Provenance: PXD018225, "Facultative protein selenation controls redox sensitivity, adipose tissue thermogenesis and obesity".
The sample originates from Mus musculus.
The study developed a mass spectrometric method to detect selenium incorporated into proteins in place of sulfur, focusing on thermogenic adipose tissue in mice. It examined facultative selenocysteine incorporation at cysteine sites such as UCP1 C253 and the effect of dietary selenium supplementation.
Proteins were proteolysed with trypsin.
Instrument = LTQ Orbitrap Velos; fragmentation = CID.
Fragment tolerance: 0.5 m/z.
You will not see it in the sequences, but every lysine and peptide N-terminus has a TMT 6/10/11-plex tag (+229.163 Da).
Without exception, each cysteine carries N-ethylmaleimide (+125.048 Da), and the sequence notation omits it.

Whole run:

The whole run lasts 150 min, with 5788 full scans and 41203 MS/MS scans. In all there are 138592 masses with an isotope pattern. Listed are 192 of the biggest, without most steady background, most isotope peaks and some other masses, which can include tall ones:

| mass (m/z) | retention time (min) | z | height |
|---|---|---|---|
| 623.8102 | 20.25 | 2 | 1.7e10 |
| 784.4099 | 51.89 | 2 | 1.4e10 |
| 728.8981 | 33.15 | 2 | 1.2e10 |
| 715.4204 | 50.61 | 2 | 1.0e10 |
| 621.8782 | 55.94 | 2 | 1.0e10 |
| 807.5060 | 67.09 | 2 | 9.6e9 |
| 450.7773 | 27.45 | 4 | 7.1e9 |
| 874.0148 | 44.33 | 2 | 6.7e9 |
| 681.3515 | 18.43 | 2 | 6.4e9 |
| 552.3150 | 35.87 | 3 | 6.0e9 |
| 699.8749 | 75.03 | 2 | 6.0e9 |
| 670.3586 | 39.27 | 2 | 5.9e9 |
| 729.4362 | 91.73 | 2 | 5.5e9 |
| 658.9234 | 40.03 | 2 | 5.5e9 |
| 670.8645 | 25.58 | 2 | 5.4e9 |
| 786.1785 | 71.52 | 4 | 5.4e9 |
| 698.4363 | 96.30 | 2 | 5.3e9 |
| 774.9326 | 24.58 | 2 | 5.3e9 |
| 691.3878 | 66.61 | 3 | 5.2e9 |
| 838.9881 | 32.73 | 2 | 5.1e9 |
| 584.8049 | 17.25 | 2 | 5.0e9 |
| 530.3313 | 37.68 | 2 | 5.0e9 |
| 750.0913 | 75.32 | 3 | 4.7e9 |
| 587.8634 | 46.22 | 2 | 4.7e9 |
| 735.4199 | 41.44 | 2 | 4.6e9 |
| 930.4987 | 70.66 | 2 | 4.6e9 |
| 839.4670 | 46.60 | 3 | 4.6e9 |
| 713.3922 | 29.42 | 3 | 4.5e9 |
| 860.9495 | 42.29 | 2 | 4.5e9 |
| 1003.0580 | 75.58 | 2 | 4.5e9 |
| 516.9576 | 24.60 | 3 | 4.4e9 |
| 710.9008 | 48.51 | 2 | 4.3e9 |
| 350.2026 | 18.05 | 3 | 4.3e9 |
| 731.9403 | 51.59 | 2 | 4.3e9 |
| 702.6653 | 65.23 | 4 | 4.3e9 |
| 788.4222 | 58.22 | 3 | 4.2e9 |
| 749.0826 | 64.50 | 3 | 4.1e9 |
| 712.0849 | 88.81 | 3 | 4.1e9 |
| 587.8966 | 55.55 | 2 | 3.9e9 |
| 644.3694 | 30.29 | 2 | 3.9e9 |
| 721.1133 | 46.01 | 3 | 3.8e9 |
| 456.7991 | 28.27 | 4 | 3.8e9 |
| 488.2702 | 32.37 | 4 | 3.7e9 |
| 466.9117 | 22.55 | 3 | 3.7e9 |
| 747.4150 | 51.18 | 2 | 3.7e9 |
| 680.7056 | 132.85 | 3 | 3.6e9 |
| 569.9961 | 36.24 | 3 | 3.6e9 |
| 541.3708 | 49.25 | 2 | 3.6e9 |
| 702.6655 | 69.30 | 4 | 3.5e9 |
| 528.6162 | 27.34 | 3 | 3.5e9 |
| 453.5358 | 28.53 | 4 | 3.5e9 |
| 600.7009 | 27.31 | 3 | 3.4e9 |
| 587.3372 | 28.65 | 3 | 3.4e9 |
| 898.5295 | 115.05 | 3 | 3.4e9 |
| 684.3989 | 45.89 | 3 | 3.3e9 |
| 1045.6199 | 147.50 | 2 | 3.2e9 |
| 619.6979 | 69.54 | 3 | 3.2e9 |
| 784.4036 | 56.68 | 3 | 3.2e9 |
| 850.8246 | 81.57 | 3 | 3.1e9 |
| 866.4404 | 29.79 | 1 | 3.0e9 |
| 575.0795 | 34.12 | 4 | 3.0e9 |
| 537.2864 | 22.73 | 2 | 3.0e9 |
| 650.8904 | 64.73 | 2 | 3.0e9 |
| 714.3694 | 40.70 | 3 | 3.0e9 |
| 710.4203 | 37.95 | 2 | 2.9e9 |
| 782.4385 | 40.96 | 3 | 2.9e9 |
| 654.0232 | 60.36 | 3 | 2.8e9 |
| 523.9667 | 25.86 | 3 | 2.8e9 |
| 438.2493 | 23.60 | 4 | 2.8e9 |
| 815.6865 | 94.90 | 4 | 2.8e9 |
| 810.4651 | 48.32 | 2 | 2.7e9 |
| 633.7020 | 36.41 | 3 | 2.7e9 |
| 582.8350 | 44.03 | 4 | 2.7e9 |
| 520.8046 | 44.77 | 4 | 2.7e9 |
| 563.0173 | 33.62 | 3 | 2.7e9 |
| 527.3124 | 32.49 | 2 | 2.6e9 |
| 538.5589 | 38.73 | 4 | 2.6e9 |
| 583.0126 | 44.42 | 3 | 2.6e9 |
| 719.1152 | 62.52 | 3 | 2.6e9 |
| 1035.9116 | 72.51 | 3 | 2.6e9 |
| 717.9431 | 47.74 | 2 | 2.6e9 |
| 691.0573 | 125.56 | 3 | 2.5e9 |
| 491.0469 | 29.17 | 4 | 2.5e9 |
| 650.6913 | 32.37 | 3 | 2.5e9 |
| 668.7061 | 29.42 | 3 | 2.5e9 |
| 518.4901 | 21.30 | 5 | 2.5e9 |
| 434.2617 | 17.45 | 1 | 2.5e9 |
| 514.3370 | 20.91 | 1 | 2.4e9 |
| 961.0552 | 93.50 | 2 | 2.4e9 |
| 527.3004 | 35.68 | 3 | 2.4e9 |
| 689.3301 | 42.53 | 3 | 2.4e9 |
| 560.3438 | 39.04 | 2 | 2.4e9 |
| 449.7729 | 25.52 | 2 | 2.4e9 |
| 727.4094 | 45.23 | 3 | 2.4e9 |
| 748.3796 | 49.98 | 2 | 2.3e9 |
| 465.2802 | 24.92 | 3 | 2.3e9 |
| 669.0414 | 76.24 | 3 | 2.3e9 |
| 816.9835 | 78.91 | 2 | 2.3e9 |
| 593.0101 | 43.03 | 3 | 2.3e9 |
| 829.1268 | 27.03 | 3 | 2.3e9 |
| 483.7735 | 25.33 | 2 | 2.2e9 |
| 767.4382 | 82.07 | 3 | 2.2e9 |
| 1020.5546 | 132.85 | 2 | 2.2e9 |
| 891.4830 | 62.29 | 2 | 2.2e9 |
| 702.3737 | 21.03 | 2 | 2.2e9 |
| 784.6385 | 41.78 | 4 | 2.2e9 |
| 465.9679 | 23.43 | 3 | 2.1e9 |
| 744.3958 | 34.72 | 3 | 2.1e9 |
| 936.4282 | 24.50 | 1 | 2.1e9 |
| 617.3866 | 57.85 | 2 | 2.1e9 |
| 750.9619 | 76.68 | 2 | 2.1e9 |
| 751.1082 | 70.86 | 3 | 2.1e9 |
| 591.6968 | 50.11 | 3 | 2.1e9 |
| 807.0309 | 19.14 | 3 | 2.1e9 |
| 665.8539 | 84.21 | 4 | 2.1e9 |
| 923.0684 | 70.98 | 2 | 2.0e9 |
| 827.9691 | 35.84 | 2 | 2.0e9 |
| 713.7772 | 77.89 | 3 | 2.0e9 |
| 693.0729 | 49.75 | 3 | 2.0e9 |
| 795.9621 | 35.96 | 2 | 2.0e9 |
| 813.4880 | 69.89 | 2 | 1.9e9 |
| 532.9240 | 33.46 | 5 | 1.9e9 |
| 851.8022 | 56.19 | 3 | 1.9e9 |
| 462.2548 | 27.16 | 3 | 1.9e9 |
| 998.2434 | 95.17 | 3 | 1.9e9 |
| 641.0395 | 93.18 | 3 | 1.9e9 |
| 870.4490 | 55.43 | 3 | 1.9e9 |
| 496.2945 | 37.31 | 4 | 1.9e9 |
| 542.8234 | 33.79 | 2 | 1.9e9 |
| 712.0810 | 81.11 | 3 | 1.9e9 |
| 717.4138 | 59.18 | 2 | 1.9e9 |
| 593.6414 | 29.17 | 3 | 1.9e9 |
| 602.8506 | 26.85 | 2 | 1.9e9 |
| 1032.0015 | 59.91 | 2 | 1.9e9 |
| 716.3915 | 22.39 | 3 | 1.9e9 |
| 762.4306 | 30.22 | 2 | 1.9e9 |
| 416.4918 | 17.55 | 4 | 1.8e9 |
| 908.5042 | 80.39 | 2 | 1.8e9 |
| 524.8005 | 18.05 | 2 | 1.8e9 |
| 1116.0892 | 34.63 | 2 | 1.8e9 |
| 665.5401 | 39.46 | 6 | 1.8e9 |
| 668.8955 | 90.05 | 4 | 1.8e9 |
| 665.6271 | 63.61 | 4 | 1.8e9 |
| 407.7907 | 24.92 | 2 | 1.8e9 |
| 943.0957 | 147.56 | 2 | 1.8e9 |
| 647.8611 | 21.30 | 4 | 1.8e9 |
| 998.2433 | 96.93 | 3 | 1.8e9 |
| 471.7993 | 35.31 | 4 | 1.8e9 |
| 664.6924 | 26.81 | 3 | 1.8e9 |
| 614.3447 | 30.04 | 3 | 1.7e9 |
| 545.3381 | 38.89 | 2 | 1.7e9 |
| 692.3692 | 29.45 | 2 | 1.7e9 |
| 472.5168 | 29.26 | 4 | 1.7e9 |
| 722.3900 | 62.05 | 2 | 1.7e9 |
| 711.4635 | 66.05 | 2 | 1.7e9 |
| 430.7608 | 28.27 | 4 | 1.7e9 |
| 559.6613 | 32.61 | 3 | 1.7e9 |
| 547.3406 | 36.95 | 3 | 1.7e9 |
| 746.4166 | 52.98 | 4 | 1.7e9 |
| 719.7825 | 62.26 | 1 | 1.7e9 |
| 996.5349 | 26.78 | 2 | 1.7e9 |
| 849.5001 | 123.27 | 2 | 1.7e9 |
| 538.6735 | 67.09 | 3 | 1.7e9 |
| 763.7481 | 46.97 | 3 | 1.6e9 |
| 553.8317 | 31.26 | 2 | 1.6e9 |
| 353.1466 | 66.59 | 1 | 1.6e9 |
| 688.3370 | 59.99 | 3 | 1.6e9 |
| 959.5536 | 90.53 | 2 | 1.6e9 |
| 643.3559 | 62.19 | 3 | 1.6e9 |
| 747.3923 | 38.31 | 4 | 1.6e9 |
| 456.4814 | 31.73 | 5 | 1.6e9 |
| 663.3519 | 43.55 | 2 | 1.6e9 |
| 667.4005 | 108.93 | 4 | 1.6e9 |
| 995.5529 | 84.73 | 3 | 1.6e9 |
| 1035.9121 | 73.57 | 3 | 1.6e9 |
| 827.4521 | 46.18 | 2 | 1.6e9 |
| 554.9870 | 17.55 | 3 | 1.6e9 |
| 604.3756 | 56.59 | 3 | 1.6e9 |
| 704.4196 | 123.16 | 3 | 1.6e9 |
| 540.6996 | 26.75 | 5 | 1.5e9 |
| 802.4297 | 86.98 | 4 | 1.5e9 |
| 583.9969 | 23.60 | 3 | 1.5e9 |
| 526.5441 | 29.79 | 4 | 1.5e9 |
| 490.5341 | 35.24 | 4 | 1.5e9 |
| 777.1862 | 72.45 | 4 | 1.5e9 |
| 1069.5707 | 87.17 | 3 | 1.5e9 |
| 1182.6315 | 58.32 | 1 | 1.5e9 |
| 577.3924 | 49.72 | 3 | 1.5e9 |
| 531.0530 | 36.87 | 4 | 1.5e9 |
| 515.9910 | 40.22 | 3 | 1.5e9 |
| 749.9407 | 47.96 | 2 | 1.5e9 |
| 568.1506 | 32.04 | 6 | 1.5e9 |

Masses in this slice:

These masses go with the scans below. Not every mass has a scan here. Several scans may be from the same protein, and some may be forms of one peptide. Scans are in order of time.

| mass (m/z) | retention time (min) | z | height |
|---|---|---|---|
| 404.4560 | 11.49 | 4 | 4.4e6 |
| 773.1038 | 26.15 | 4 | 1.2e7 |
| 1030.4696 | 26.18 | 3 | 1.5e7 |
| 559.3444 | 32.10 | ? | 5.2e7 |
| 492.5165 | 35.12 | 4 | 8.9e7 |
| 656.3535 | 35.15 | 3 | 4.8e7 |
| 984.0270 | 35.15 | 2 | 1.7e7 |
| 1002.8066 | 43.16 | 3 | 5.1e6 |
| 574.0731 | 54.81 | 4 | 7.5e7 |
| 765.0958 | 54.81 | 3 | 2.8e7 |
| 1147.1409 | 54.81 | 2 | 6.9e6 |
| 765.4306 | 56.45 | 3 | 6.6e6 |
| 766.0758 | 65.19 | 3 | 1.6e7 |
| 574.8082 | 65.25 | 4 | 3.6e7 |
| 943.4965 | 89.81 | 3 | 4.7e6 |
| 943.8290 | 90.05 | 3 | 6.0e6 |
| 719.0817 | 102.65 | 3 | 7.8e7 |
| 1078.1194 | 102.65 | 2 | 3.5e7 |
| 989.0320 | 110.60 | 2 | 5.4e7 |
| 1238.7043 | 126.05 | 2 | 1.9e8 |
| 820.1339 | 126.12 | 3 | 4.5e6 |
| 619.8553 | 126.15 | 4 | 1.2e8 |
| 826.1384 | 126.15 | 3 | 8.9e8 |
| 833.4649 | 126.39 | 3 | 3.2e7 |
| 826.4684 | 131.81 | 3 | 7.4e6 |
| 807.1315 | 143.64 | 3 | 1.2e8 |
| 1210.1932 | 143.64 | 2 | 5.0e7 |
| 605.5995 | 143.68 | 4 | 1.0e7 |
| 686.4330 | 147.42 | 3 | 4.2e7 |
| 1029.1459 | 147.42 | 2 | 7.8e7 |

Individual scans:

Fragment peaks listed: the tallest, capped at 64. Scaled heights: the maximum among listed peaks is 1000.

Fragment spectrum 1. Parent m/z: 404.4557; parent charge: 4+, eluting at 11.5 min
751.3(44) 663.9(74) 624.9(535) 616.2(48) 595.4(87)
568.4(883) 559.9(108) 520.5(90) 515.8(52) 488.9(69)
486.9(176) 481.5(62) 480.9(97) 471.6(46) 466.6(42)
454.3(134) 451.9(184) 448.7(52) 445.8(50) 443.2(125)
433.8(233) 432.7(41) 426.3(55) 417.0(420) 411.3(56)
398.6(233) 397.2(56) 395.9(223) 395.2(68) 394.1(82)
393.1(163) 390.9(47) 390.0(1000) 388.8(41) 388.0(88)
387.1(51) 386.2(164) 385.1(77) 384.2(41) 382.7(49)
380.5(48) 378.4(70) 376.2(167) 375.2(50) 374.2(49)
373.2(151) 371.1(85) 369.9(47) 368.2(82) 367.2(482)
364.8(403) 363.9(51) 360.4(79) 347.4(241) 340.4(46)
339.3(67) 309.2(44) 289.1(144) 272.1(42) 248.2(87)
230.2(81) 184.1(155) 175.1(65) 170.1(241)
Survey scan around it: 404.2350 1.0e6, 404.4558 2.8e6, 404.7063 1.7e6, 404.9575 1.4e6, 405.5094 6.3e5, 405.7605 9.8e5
Peak identities: 175.1 (y1+) | 289.1 (y2+) | 426.3 (y3+) | 751.3 (y5+) | 376.2 (y5++) | 454.3 (y6++) | 568.4 (y7++) | 624.9 (y8++) | 417.0 (y8+++) | 367.2 (b1+) | 184.1 (b1++) | 432.7 (b4++) | 595.4 (b6++) | 663.9 (b7++) | 339.3 (a1+) | 368.2 (b1+ M+1)
Shortlist: {"HLCRPCHNR": "confident"}
From: LIM and senescent cell antigen-like-containing domain protein 1 (Lims1, Q99JW4) (or a close relative)

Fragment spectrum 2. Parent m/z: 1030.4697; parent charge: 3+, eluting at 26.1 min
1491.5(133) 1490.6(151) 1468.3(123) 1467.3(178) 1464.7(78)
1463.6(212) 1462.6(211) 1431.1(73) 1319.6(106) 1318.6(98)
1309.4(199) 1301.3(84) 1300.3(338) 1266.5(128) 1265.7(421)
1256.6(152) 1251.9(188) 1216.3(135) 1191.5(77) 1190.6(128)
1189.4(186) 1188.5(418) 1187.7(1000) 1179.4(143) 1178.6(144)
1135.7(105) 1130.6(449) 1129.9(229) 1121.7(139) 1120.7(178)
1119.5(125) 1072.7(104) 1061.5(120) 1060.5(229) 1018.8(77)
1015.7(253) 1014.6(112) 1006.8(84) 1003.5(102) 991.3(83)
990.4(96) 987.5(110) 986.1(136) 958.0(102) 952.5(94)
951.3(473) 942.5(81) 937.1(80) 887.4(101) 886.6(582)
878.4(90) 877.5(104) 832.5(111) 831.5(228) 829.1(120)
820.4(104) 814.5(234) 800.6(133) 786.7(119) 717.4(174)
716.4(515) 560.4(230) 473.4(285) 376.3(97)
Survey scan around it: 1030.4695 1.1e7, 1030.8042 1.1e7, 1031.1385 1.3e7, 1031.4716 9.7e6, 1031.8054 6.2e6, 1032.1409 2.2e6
Peak identities: 376.3 (y1+) | 473.4 (y2+) | 560.4 (y3+) | 716.4 (y5+) | 831.5 (y6+) | 1003.5 (y8+) | 1060.5 (y9+) | 1318.6 (y11+) | 1490.6 (y13+) | 814.5 (y14++) | 986.1 (y16++) | 1135.7 (y19++) | 990.4 (b7+) | 1119.5 (b8+) | 1462.6 (b10+) | 829.1 (b12++) | 886.6 (b13++) | 951.3 (b14++) | 1015.7 (b15++) | 1072.7 (b17++) | 1129.9 (b18++) | 1187.7 (b19++) | 1216.3 (b20++) | 1265.7 (b21++) | 1178.6 (b19-H2O++) | 877.5 (b13-H2O++ or b6+) | 1256.6 (y21++ or b21-H2O++) | 832.5 (y6+ M+1) | 1061.5 (y9+ M+1) | 1463.6 (b10+ M+1) | 1491.5 (y13+ M+1)
Shortlist: {"NAYNQGLECDHGDEEGGDDGVSPK": "confident"}
From: Inositol 1,4,5-trisphosphate-gated calcium channel ITPR2 (Itpr2, Q9Z329)

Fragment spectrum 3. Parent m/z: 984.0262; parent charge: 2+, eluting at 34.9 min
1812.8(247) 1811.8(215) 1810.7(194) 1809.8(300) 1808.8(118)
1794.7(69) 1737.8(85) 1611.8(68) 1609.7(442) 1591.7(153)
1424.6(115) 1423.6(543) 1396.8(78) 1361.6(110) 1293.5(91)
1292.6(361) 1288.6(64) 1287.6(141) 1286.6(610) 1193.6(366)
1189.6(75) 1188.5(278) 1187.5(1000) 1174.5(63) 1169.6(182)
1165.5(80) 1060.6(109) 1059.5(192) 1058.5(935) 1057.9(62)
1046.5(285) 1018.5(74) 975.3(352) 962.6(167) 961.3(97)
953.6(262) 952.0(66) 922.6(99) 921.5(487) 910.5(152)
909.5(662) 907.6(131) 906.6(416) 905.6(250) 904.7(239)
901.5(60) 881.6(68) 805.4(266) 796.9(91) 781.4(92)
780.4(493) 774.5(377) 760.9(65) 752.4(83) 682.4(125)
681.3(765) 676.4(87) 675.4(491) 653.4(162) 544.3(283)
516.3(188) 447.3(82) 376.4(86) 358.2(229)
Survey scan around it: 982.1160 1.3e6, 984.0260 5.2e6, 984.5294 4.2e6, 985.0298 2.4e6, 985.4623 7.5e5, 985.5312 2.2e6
Peak identities: 376.4 (y1+) | 447.3 (y2+) | 675.4 (y3+) | 774.5 (y4+) | 921.5 (y5+) | 1058.5 (y6+) | 1187.5 (y7+) | 1286.6 (y8+) | 1423.6 (y9+) | 1609.7 (y10+) | 805.4 (y10++) | 358.2 (b1+) | 544.3 (b2+) | 681.3 (b3+) | 780.4 (b4+) | 909.5 (b5+) | 1046.5 (b6+) | 1193.6 (b7+) | 1292.6 (b8+) | 760.9 (b9++) | 1591.7 (b10+) | 1169.6 (y7-H2O+) | 516.3 (a2+) | 653.4 (a3+) | 752.4 (a4+) | 1018.5 (a6+) | 1165.5 (a7+) | 975.3 (precursor-H2O++) | 676.4 (y3+ M+1) | 682.4 (b3+ M+1) | 781.4 (b4+ M+1) | 910.5 (b5+ M+1) | 922.6 (y5+ M+1) | 1059.5 (y6+ M+1) | 1188.5 (y7+ M+1) | 1287.6 (y8+ M+1) | 1293.5 (b8+ M+1) | 1424.6 (y9+ M+1)
Shortlist: {"QWHVEHFVCAK": "confident"}
From: LIM and senescent cell antigen-like-containing domain protein 1 (Lims1, Q99JW4) (or a close relative)

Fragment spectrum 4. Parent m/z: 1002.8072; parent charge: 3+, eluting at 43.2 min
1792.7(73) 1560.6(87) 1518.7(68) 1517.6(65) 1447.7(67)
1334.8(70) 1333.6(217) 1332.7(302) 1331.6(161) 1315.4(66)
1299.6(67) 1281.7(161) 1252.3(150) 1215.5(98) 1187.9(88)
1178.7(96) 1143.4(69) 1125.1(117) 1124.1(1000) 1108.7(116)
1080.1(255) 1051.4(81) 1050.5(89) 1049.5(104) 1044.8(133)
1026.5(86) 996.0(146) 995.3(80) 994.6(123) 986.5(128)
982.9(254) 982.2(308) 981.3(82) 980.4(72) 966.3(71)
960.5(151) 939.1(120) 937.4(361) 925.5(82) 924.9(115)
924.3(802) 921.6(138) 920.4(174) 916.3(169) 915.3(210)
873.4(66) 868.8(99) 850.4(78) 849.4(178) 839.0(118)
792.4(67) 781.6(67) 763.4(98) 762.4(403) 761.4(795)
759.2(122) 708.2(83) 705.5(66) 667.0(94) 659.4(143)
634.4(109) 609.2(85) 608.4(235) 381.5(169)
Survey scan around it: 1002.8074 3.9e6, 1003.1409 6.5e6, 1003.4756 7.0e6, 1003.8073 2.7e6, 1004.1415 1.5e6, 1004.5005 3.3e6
Peak identities: 634.4 (y3+) | 705.5 (y4+) | 792.4 (y5+) | 849.4 (y6+) | 920.4 (y7+) | 1049.5 (y8+) | 1331.6 (y11+) | 761.4 (b4+) | 381.5 (b4++) | 1215.5 (b8+) | 608.4 (b8++) | 1447.7 (b10+) | 915.3 (b13++) | 1299.6 (b9-NH3+) | 762.4 (b4+ M+1) | 850.4 (y6+ M+1)
Shortlist: {"REMDPEIDTMCPGQEAGSAEEK": "confident"}
From: Inositol 1,4,5-trisphosphate-gated calcium channel ITPR2 (Itpr2, Q9Z329)

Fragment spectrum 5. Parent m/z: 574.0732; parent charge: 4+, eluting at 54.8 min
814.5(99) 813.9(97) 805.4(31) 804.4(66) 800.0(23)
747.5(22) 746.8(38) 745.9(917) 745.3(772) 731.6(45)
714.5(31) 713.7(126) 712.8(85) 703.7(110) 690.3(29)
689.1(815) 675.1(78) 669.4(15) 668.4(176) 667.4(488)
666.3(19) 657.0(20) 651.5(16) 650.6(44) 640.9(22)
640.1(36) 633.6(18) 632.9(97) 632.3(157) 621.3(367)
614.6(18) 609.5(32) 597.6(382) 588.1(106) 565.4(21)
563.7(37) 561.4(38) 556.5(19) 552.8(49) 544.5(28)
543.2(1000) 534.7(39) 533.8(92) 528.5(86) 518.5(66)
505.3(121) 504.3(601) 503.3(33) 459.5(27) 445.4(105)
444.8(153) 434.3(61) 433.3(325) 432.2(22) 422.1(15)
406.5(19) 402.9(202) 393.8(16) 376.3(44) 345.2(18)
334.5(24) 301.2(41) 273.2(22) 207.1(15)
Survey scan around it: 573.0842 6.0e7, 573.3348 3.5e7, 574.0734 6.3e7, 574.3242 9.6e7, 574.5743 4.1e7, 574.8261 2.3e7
Peak identities: 376.3 (y1+) | 433.3 (y2+) | 504.3 (y3+) | 667.4 (y4+) | 804.4 (y5+) | 402.9 (y5++) | 459.5 (y6++) | 703.7 (y9++) | 444.8 (b4++) | 632.3 (b6++) | 689.1 (b7++) | 813.9 (b9++) | 543.2 (b9+++) | 597.6 (b10+++) | 621.3 (b11+++) | 745.3 (b8++ or a3+) | 434.3 (y2+ M+1) | 505.3 (y3+ M+1) | 668.4 (y4+ M+1) | 805.4 (y5+ M+1)
Shortlist: {"DKADFCIIHYAGK": "confident"}
From: Myosin-9 (Myh9, Q8VDD5) (or a close relative)

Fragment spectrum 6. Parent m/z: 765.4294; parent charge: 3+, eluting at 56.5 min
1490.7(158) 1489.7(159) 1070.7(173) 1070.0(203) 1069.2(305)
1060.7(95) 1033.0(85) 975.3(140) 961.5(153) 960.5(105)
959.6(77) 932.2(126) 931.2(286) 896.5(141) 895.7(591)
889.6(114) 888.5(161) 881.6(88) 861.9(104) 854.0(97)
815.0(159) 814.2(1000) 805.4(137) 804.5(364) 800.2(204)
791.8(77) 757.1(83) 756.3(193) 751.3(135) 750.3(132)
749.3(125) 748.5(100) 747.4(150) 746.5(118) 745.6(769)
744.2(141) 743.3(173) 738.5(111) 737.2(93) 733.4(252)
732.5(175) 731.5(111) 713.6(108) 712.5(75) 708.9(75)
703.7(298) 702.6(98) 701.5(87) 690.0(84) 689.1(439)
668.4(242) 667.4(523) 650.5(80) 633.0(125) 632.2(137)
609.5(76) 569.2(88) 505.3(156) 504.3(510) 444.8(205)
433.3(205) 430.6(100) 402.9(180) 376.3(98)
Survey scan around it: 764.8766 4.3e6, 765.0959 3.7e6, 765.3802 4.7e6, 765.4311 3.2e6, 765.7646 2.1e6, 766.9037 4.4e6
Peak identities: 376.3 (y1+) | 433.3 (y2+) | 504.3 (y3+) | 667.4 (y4+) | 804.5 (y5+) | 402.9 (y5++) | 703.7 (y9++) | 975.3 (y12++) | 888.5 (b4+) | 444.8 (b4++) | 632.2 (b6++) | 689.1 (b7++) | 1489.7 (b8+) | 745.6 (b8++) | 814.2 (b9++) | 895.7 (b10++) | 931.2 (b11++) | 959.6 (b12++) | 505.3 (y3+ M+1) | 668.4 (y4+ M+1) | 805.4 (y5+ M+1) | 889.6 (b4+ M+1) | 1490.7 (b8+ M+1)
Shortlist: {"DKADFCIIHYAGK as its M+1 isotope": "confident"}
From: Myosin-9 (Myh9, Q8VDD5) (or a close relative)

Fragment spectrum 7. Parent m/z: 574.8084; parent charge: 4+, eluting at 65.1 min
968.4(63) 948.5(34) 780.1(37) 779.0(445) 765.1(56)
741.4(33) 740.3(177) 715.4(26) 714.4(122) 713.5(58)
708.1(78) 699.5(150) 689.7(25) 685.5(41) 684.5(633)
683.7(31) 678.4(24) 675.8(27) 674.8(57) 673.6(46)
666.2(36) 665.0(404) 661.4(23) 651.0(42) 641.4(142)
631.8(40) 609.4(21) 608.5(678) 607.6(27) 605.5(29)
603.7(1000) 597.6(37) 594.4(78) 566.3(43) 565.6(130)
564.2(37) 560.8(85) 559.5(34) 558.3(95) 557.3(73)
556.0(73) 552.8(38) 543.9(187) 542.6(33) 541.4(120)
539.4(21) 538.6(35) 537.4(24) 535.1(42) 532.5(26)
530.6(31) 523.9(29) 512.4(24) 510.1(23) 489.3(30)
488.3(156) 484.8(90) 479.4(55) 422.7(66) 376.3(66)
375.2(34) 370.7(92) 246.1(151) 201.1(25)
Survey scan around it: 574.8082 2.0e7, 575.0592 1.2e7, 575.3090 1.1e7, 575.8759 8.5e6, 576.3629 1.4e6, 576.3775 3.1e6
Peak identities: 246.1 (y2+) | 375.2 (y3+) | 488.3 (y4+) | 740.3 (y6+) | 370.7 (y6++) | 968.4 (y7+) | 484.8 (y7++) | 541.4 (y8++) | 543.9 (b5++) | 608.5 (b6++) | 665.0 (b7++) | 779.0 (b8++) | 565.6 (b9+++) | 603.7 (b10+++) | 641.4 (b11+++) | 684.5 (b12+++) | 489.3 (y4+ M+1) | 741.4 (y6+ M+1)
Shortlist: {"KQELEEICHDLEAR": "confident"}
From: Myosin-9 (Myh9, Q8VDD5)

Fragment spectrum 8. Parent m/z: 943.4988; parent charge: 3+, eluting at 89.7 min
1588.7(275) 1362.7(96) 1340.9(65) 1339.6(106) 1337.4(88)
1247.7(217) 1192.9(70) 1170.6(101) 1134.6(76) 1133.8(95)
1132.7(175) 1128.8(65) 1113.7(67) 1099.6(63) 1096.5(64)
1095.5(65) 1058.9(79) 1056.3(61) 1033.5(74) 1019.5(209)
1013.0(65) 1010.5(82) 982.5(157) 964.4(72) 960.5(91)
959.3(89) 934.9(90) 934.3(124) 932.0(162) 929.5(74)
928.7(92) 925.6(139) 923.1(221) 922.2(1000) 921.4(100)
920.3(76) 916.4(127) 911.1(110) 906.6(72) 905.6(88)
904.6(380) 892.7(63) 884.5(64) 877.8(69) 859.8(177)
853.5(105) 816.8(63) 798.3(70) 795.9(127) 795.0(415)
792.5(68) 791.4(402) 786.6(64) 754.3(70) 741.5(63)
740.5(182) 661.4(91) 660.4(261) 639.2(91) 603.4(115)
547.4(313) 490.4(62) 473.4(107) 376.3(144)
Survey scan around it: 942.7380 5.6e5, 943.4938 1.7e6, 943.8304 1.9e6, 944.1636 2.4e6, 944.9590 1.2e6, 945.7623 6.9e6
Peak identities: 376.3 (y1+) | 603.4 (y3+) | 740.5 (y4+) | 853.5 (y5+) | 1019.5 (y15++) | 1128.8 (y17++) | 791.4 (b5+) | 1033.5 (b7+) | 1134.6 (b8+) | 1362.7 (b9+) | 795.0 (b11++) | 859.8 (b12++) | 1113.7 (b17++) | 1170.6 (b18++) | 786.6 (b11-H2O++) | 741.5 (y4+ M+1) | 792.5 (b5+ M+1)
Shortlist: {"VEDM[+15.9949]AELTCLNEASVLHNLK": "confident"}
From: Myosin-9 (Myh9, Q8VDD5) (or a close relative)

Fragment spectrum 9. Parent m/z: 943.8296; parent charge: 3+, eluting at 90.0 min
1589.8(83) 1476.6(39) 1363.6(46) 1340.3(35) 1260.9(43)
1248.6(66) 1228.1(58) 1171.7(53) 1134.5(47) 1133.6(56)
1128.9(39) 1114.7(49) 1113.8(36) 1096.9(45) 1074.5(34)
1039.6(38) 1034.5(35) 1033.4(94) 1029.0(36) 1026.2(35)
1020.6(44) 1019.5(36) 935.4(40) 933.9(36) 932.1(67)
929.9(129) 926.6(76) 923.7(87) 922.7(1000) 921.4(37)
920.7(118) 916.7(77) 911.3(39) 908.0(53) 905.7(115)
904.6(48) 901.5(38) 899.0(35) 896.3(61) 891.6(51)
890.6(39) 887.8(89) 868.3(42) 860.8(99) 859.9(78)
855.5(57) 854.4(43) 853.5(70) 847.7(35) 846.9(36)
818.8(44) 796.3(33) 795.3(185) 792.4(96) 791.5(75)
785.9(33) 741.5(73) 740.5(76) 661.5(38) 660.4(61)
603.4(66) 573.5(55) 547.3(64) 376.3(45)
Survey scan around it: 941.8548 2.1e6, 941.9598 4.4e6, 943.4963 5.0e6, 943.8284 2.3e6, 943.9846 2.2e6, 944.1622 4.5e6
Peak identities: 376.3 (y1+) | 603.4 (y3+) | 740.5 (y4+) | 853.5 (y5+) | 1039.6 (y7+) | 1019.5 (y15++) | 573.5 (b3+) | 791.5 (b5+) | 920.7 (b6+) | 1033.4 (b7+) | 1589.8 (b11+) | 795.3 (b11++) | 859.9 (b12++) | 1113.8 (b17++) | 929.9 (b14-H2O++) | 854.4 (y5+ M+1) | 1034.5 (b7+ M+1)
Shortlist: {"VEDM[+15.9949]AELTCLNEASVLHNLK as its M+1 isotope": "confident"}
From: Myosin-9 (Myh9, Q8VDD5) (or a close relative)

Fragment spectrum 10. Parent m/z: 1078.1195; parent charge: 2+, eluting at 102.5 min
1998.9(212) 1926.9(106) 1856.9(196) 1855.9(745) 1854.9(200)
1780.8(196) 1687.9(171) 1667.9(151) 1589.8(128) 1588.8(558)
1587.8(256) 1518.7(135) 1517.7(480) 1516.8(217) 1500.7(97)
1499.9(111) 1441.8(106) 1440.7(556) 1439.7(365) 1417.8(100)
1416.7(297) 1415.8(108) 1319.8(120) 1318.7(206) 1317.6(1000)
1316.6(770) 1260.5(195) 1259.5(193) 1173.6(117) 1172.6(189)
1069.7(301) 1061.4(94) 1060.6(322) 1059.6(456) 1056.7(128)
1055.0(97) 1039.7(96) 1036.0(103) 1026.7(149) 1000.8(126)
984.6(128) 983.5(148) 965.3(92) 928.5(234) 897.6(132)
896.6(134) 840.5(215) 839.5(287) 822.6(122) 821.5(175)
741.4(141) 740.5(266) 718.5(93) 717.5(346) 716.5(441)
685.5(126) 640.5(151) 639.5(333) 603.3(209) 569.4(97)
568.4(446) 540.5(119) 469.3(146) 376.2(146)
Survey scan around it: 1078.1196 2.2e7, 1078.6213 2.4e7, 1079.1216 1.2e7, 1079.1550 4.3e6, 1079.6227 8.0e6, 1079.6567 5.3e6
Peak identities: 376.2 (y1+) | 603.3 (y3+) | 716.5 (y4+) | 1059.6 (y6+) | 1172.6 (y7+) | 1259.5 (y8+) | 1316.6 (y9+) | 1415.8 (y10+) | 1516.8 (y11+) | 1587.8 (y12+) | 1854.9 (y15+) | 469.3 (b3+) | 568.4 (b4+) | 639.5 (b5+) | 740.5 (b6+) | 839.5 (b7+) | 896.6 (b8+) | 983.5 (b9+) | 1439.7 (b12+) | 821.5 (b7-H2O+) | 569.4 (b4+ M+1) | 640.5 (b5+ M+1) | 741.4 (b6+ M+1) | 1060.6 (y6+ M+1) | 1173.6 (y7+ M+1)
Shortlist: {"APAVATVGSICDLNLK": "confident"}
From: Filamin-B (Flnb, Q80X90)

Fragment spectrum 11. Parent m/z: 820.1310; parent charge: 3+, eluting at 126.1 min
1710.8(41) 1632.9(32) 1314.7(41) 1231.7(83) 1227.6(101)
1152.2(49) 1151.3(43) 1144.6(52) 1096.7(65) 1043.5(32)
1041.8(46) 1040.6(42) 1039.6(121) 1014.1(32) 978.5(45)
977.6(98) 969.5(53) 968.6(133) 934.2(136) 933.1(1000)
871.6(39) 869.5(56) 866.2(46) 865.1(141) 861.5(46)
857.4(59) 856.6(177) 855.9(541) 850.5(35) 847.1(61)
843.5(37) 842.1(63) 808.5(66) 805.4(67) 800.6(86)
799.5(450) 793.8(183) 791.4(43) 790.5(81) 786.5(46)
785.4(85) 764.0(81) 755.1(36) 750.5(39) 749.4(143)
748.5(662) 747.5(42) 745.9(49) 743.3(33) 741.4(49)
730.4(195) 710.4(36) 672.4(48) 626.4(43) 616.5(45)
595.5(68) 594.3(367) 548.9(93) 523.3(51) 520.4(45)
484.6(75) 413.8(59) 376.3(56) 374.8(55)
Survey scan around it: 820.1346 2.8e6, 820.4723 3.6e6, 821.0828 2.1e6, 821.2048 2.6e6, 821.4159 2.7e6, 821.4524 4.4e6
Peak identities: 376.3 (y1+) | 523.3 (y2+) | 594.3 (y3+) | 748.5 (y5+) | 374.8 (y5++) | 861.5 (y6+) | 1144.6 (y9+) | 1231.7 (y10+) | 616.5 (y10++) | 710.4 (y12++) | 745.9 (y13++) | 626.4 (b4+) | 741.4 (b5+) | 869.5 (b6+) | 968.6 (b7+) | 1039.6 (b8+) | 1096.7 (b9+) | 548.9 (b9++) | 1227.6 (b10+) | 1314.7 (b11+) | 764.0 (b13++) | 799.5 (b14++) | 1710.8 (b15+) | 855.9 (b15++) | 933.1 (b17++) | 730.4 (y5-H2O+) | 843.5 (y6-H2O+) | 850.5 (y15-H2O++) | 790.5 (b14-H2O++) | 847.1 (b15-H2O++) | 595.5 (y3+ M+1) | 749.4 (y5+ M+1) | 969.5 (b7+ M+1) | 1040.6 (b8+ M+1)
Shortlist: {"IIGLDQVAGMSET[-18.0106]ALPGAFK": "tentative", "IIGLDQVAGMSE[-18.0106]TALPGAFK": "doubtful"}
Same sequence; the site is what is uncertain.
From: Myosin-9 (Myh9, Q8VDD5)

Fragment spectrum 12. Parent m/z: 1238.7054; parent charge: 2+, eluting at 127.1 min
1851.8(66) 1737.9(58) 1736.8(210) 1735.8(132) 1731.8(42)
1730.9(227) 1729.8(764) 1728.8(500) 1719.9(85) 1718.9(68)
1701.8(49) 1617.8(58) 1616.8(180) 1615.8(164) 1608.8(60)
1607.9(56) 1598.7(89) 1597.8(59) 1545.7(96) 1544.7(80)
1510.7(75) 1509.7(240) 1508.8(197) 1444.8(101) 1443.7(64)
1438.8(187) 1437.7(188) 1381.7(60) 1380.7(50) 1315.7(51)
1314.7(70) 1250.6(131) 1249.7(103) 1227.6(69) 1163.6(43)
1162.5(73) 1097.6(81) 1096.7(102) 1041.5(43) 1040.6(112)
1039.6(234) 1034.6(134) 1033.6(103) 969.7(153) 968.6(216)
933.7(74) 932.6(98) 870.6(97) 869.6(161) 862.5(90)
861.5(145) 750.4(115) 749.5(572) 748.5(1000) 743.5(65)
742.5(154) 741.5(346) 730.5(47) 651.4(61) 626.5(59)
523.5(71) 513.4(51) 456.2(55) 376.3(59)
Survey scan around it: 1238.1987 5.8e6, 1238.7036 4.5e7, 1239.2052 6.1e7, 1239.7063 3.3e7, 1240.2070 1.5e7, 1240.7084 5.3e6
Peak identities: 376.3 (y1+) | 523.5 (y2+) | 651.4 (y4+) | 748.5 (y5+) | 861.5 (y6+) | 932.6 (y7+) | 1033.6 (y8+) | 1162.5 (y9+) | 1249.7 (y10+) | 1380.7 (y11+) | 1437.7 (y12+) | 1508.8 (y13+) | 1607.9 (y14+) | 1735.8 (y15+) | 456.2 (b2+) | 513.4 (b3+) | 626.5 (b4+) | 741.5 (b5+) | 869.6 (b6+) | 968.6 (b7+) | 1039.6 (b8+) | 1096.7 (b9+) | 1227.6 (b10+) | 1314.7 (b11+) | 1443.7 (b12+) | 1544.7 (b13+) | 1615.8 (b14+) | 1728.8 (b15+) | 730.5 (y5-H2O+) | 1718.9 (y15-NH3+) | 1597.8 (b14-H2O+) | 1598.7 (b14-NH3+) | 742.5 (b5+ M+1) | 749.5 (y5+ M+1) | 862.5 (y6+ M+1) | 870.6 (b6+ M+1) | 933.7 (y7+ M+1) | 969.7 (b7+ M+1) | 1040.6 (b8+ M+1) | 1097.6 (b9+ M+1) | 1163.6 (y9+ M+1) | 1315.7 (b11+ M+1) | 1438.8 (y12+ M+1) | 1545.7 (b13+ M+1) | 1608.8 (y14+ M+1) | 1616.8 (b14+ M+1) | 1719.9 (y15-NH3+ M+1)
Shortlist: {"IIGLDQVAGMSETALPGAFK": "confident"}
From: Myosin-9 (Myh9, Q8VDD5)

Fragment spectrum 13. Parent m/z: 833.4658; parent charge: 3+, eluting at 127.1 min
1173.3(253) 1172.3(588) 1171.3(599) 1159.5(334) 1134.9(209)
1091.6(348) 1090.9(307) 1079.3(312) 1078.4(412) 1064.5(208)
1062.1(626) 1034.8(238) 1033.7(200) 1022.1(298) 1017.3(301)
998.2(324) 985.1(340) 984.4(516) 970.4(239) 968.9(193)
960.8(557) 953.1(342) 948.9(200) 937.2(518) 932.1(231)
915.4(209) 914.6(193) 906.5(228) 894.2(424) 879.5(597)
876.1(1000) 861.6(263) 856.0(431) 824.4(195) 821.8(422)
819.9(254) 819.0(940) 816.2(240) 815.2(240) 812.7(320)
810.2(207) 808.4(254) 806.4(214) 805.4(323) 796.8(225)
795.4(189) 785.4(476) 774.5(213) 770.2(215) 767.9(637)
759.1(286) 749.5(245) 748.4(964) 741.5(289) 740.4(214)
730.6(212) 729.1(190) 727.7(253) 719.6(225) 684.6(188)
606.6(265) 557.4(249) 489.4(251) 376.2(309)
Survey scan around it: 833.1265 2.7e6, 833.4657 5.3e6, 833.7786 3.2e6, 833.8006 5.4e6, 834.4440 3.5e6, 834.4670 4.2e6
Peak identities: no assignments
Shortlist: no confident match

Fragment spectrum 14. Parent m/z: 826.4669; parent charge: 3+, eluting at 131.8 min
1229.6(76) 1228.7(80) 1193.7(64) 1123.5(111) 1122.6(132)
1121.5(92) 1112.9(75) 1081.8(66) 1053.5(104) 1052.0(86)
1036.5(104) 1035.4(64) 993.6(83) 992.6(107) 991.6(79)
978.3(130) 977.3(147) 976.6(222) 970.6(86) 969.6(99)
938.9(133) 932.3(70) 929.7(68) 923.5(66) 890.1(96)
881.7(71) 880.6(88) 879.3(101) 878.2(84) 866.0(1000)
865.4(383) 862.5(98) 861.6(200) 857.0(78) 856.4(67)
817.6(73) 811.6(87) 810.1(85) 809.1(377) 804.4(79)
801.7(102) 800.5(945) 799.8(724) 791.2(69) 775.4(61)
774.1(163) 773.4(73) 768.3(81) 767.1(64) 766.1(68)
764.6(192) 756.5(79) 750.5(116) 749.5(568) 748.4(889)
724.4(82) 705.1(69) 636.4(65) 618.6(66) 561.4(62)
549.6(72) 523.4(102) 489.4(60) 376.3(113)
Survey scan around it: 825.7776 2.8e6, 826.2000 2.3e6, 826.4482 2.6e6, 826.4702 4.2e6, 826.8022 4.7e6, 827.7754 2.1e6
Against scan 12, this peptide measures about 0.98 Da heavier. Shared peaks include scan 12's y1+, y2+, y5+ and y6+.
Peak identities: 376.3 (y1+) | 523.4 (y2+) | 748.4 (y5+) | 861.6 (y6+) | 804.4 (y14++) | 969.6 (b7+) | 1228.7 (b10+) | 773.4 (b13++) | 809.1 (b14++) | 865.4 (b15++) | 1052.0 (b19++) | 764.6 (b13-H2O++) | 799.8 (b14-H2O++) | 862.5 (y6+ M+1) | 1229.6 (b10+ M+1)
Shortlist: {"IIGLDQ[+0.9840]VAGMSETALPGAFK": "leaning"}
From: Myosin-9 (Myh9, Q8VDD5), if the peptide is right

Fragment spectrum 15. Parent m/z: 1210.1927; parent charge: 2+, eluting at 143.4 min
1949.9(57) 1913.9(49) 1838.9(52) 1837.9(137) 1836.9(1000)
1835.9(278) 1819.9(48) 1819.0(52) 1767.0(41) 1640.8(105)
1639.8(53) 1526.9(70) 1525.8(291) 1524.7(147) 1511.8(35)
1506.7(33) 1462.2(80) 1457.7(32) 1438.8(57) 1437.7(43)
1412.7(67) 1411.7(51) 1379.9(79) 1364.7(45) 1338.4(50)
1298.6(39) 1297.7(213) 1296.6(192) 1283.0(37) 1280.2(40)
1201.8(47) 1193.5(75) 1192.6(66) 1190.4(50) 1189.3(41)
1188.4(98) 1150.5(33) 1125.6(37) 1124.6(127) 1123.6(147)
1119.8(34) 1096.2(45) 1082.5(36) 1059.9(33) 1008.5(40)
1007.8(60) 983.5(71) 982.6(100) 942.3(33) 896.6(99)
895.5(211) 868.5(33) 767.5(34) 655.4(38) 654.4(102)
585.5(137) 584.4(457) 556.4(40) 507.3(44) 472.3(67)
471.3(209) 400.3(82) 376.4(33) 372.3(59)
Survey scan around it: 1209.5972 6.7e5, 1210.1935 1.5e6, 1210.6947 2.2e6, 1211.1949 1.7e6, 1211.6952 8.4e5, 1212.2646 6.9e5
Peak identities: 376.4 (y1+) | 507.3 (y2+) | 654.4 (y3+) | 767.5 (y4+) | 868.5 (y5+) | 982.6 (y6+) | 1296.6 (y9+) | 1411.7 (y10+) | 1524.7 (y11+) | 1639.8 (y12+) | 1835.9 (y14+) | 400.3 (b2+) | 471.3 (b3+) | 584.4 (b4+) | 895.5 (b7+) | 1008.5 (b8+) | 1123.6 (b9+) | 1437.7 (b12+) | 1506.7 (y11-H2O+) | 1819.0 (y14-NH3+) | 372.3 (a2+) | 556.4 (a4+) | 472.3 (b3+ M+1) | 585.5 (b4+ M+1) | 655.4 (y3+ M+1) | 896.6 (b7+ M+1) | 983.5 (y6+ M+1) | 1124.6 (b9+ M+1) | 1819.9 (y14-NH3+ M+1)
Shortlist: {"GIAIPVDLDSQVNTLFMK": "confident"}
From: Inositol 1,4,5-trisphosphate-gated calcium channel ITPR2 (Itpr2, Q9Z329)

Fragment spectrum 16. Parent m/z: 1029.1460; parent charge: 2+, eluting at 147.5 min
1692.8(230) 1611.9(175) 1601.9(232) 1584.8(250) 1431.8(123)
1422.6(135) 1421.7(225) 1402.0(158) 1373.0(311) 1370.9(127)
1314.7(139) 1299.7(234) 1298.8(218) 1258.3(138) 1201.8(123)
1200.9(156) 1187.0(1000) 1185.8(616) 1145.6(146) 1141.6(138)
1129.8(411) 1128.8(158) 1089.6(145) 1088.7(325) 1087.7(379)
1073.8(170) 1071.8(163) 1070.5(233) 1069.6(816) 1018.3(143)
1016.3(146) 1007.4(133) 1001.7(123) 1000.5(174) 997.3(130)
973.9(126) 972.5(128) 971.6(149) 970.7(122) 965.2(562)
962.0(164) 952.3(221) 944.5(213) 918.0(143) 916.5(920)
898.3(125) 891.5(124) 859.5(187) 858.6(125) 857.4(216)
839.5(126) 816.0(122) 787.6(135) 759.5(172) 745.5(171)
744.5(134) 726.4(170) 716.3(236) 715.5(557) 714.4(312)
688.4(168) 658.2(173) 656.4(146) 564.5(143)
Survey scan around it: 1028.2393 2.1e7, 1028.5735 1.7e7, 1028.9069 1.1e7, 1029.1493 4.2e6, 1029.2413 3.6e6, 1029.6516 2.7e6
Peak identities: 688.4 (y5+) | 759.5 (y6+) | 1000.5 (y9+) | 1087.7 (y10+) | 1200.9 (y11+) | 744.5 (b5+) | 857.4 (b6+) | 970.7 (b7+) | 1185.8 (b10+) | 1298.8 (b11+) | 726.4 (b5-H2O+) | 839.5 (b6-H2O+) | 858.6 (b6+ M+1) | 1001.7 (y9+ M+1) | 1088.7 (y10+ M+1) | 1201.8 (y11+ M+1)
Shortlist: {"QVLSSLLSGALAGALAK": "fairly confident"}
From: Mitochondrial coenzyme A transporter SLC25A42 (Slc25a42, Q8R0Y8)

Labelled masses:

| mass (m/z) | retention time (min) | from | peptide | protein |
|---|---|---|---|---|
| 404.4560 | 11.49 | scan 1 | HLCRPCHNR | Lims1 (or a close relative) |
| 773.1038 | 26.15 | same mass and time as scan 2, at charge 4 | NAYNQGLECDHGDEEGGDDGVSPK | Itpr2 |
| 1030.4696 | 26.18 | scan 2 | NAYNQGLECDHGDEEGGDDGVSPK | Itpr2 |
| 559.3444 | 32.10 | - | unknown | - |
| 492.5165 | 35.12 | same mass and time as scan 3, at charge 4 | QWHVEHFVCAK | Lims1 (or a close relative) |
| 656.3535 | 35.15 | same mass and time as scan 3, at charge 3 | QWHVEHFVCAK | Lims1 (or a close relative) |
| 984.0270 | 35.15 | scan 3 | QWHVEHFVCAK | Lims1 (or a close relative) |
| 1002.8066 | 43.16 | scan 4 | REMDPEIDTMCPGQEAGSAEEK | Itpr2 |
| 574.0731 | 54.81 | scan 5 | DKADFCIIHYAGK | Myh9 (or a close relative) |
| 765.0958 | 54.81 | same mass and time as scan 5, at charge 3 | DKADFCIIHYAGK | Myh9 (or a close relative) |
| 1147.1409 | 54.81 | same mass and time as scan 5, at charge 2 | DKADFCIIHYAGK | Myh9 (or a close relative) |
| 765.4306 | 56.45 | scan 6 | DKADFCIIHYAGK as its M+1 isotope | Myh9 (or a close relative) |
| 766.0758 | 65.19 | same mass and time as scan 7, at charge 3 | KQELEEICHDLEAR | Myh9 |
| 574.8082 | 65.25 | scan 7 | KQELEEICHDLEAR | Myh9 |
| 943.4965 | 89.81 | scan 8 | VEDM[+15.9949]AELTCLNEASVLHNLK | Myh9 (or a close relative) |
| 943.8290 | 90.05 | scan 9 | VEDM[+15.9949]AELTCLNEASVLHNLK as its M+1 isotope | Myh9 (or a close relative) |
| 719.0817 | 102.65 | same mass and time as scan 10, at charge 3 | APAVATVGSICDLNLK | Flnb |
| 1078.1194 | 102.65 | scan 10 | APAVATVGSICDLNLK | Flnb |
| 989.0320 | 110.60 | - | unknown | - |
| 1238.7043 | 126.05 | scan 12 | IIGLDQVAGMSETALPGAFK | Myh9 |
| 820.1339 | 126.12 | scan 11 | IIGLDQVAGMSET[-18.0106]ALPGAFK (site uncertain) | Myh9 |
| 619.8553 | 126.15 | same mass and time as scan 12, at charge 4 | IIGLDQVAGMSETALPGAFK | Myh9 |
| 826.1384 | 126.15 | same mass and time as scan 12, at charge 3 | IIGLDQVAGMSETALPGAFK | Myh9 |
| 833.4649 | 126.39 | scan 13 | unknown | - |
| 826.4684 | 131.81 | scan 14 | IIGLDQ[+0.9840]VAGMSETALPGAFK (uncertain) | Myh9, if the peptide is right |
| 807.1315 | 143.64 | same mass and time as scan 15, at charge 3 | GIAIPVDLDSQVNTLFMK | Itpr2 |
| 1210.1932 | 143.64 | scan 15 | GIAIPVDLDSQVNTLFMK | Itpr2 |
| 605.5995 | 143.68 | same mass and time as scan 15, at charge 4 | GIAIPVDLDSQVNTLFMK | Itpr2 |
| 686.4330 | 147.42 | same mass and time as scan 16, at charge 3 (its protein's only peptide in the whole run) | QVLSSLLSGALAGALAK | Slc25a42 (rests on one peptide) |
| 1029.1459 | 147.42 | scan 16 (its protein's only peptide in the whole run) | QVLSSLLSGALAGALAK | Slc25a42 (rests on one peptide) |

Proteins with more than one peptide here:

- Scans 1 and 3: 2 peptides of LIM and senescent cell antigen-like-containing domain protein 1 (Lims1, Q99JW4). These scans cover residues 116-124 and 211-221 of its 325 residues. Each could also come from a close relative.
- Scans 2, 4 and 15: 3 peptides of Inositol 1,4,5-trisphosphate-gated calcium channel ITPR2 (Itpr2, Q9Z329). These scans cover residues 1548-1565, 1883-1904 and 2079-2102 of its 2701 residues.
- Scans 5, 6, 7, 8, 9, 11 and 12: 4 peptides of Myosin-9 (Myh9, Q8VDD5). These scans cover residues 83-102, 564-576, 618-637 and 910-923 of its 1960 residues. 2 of the peptides could also come from a close relative. Scan 14 may belong here too.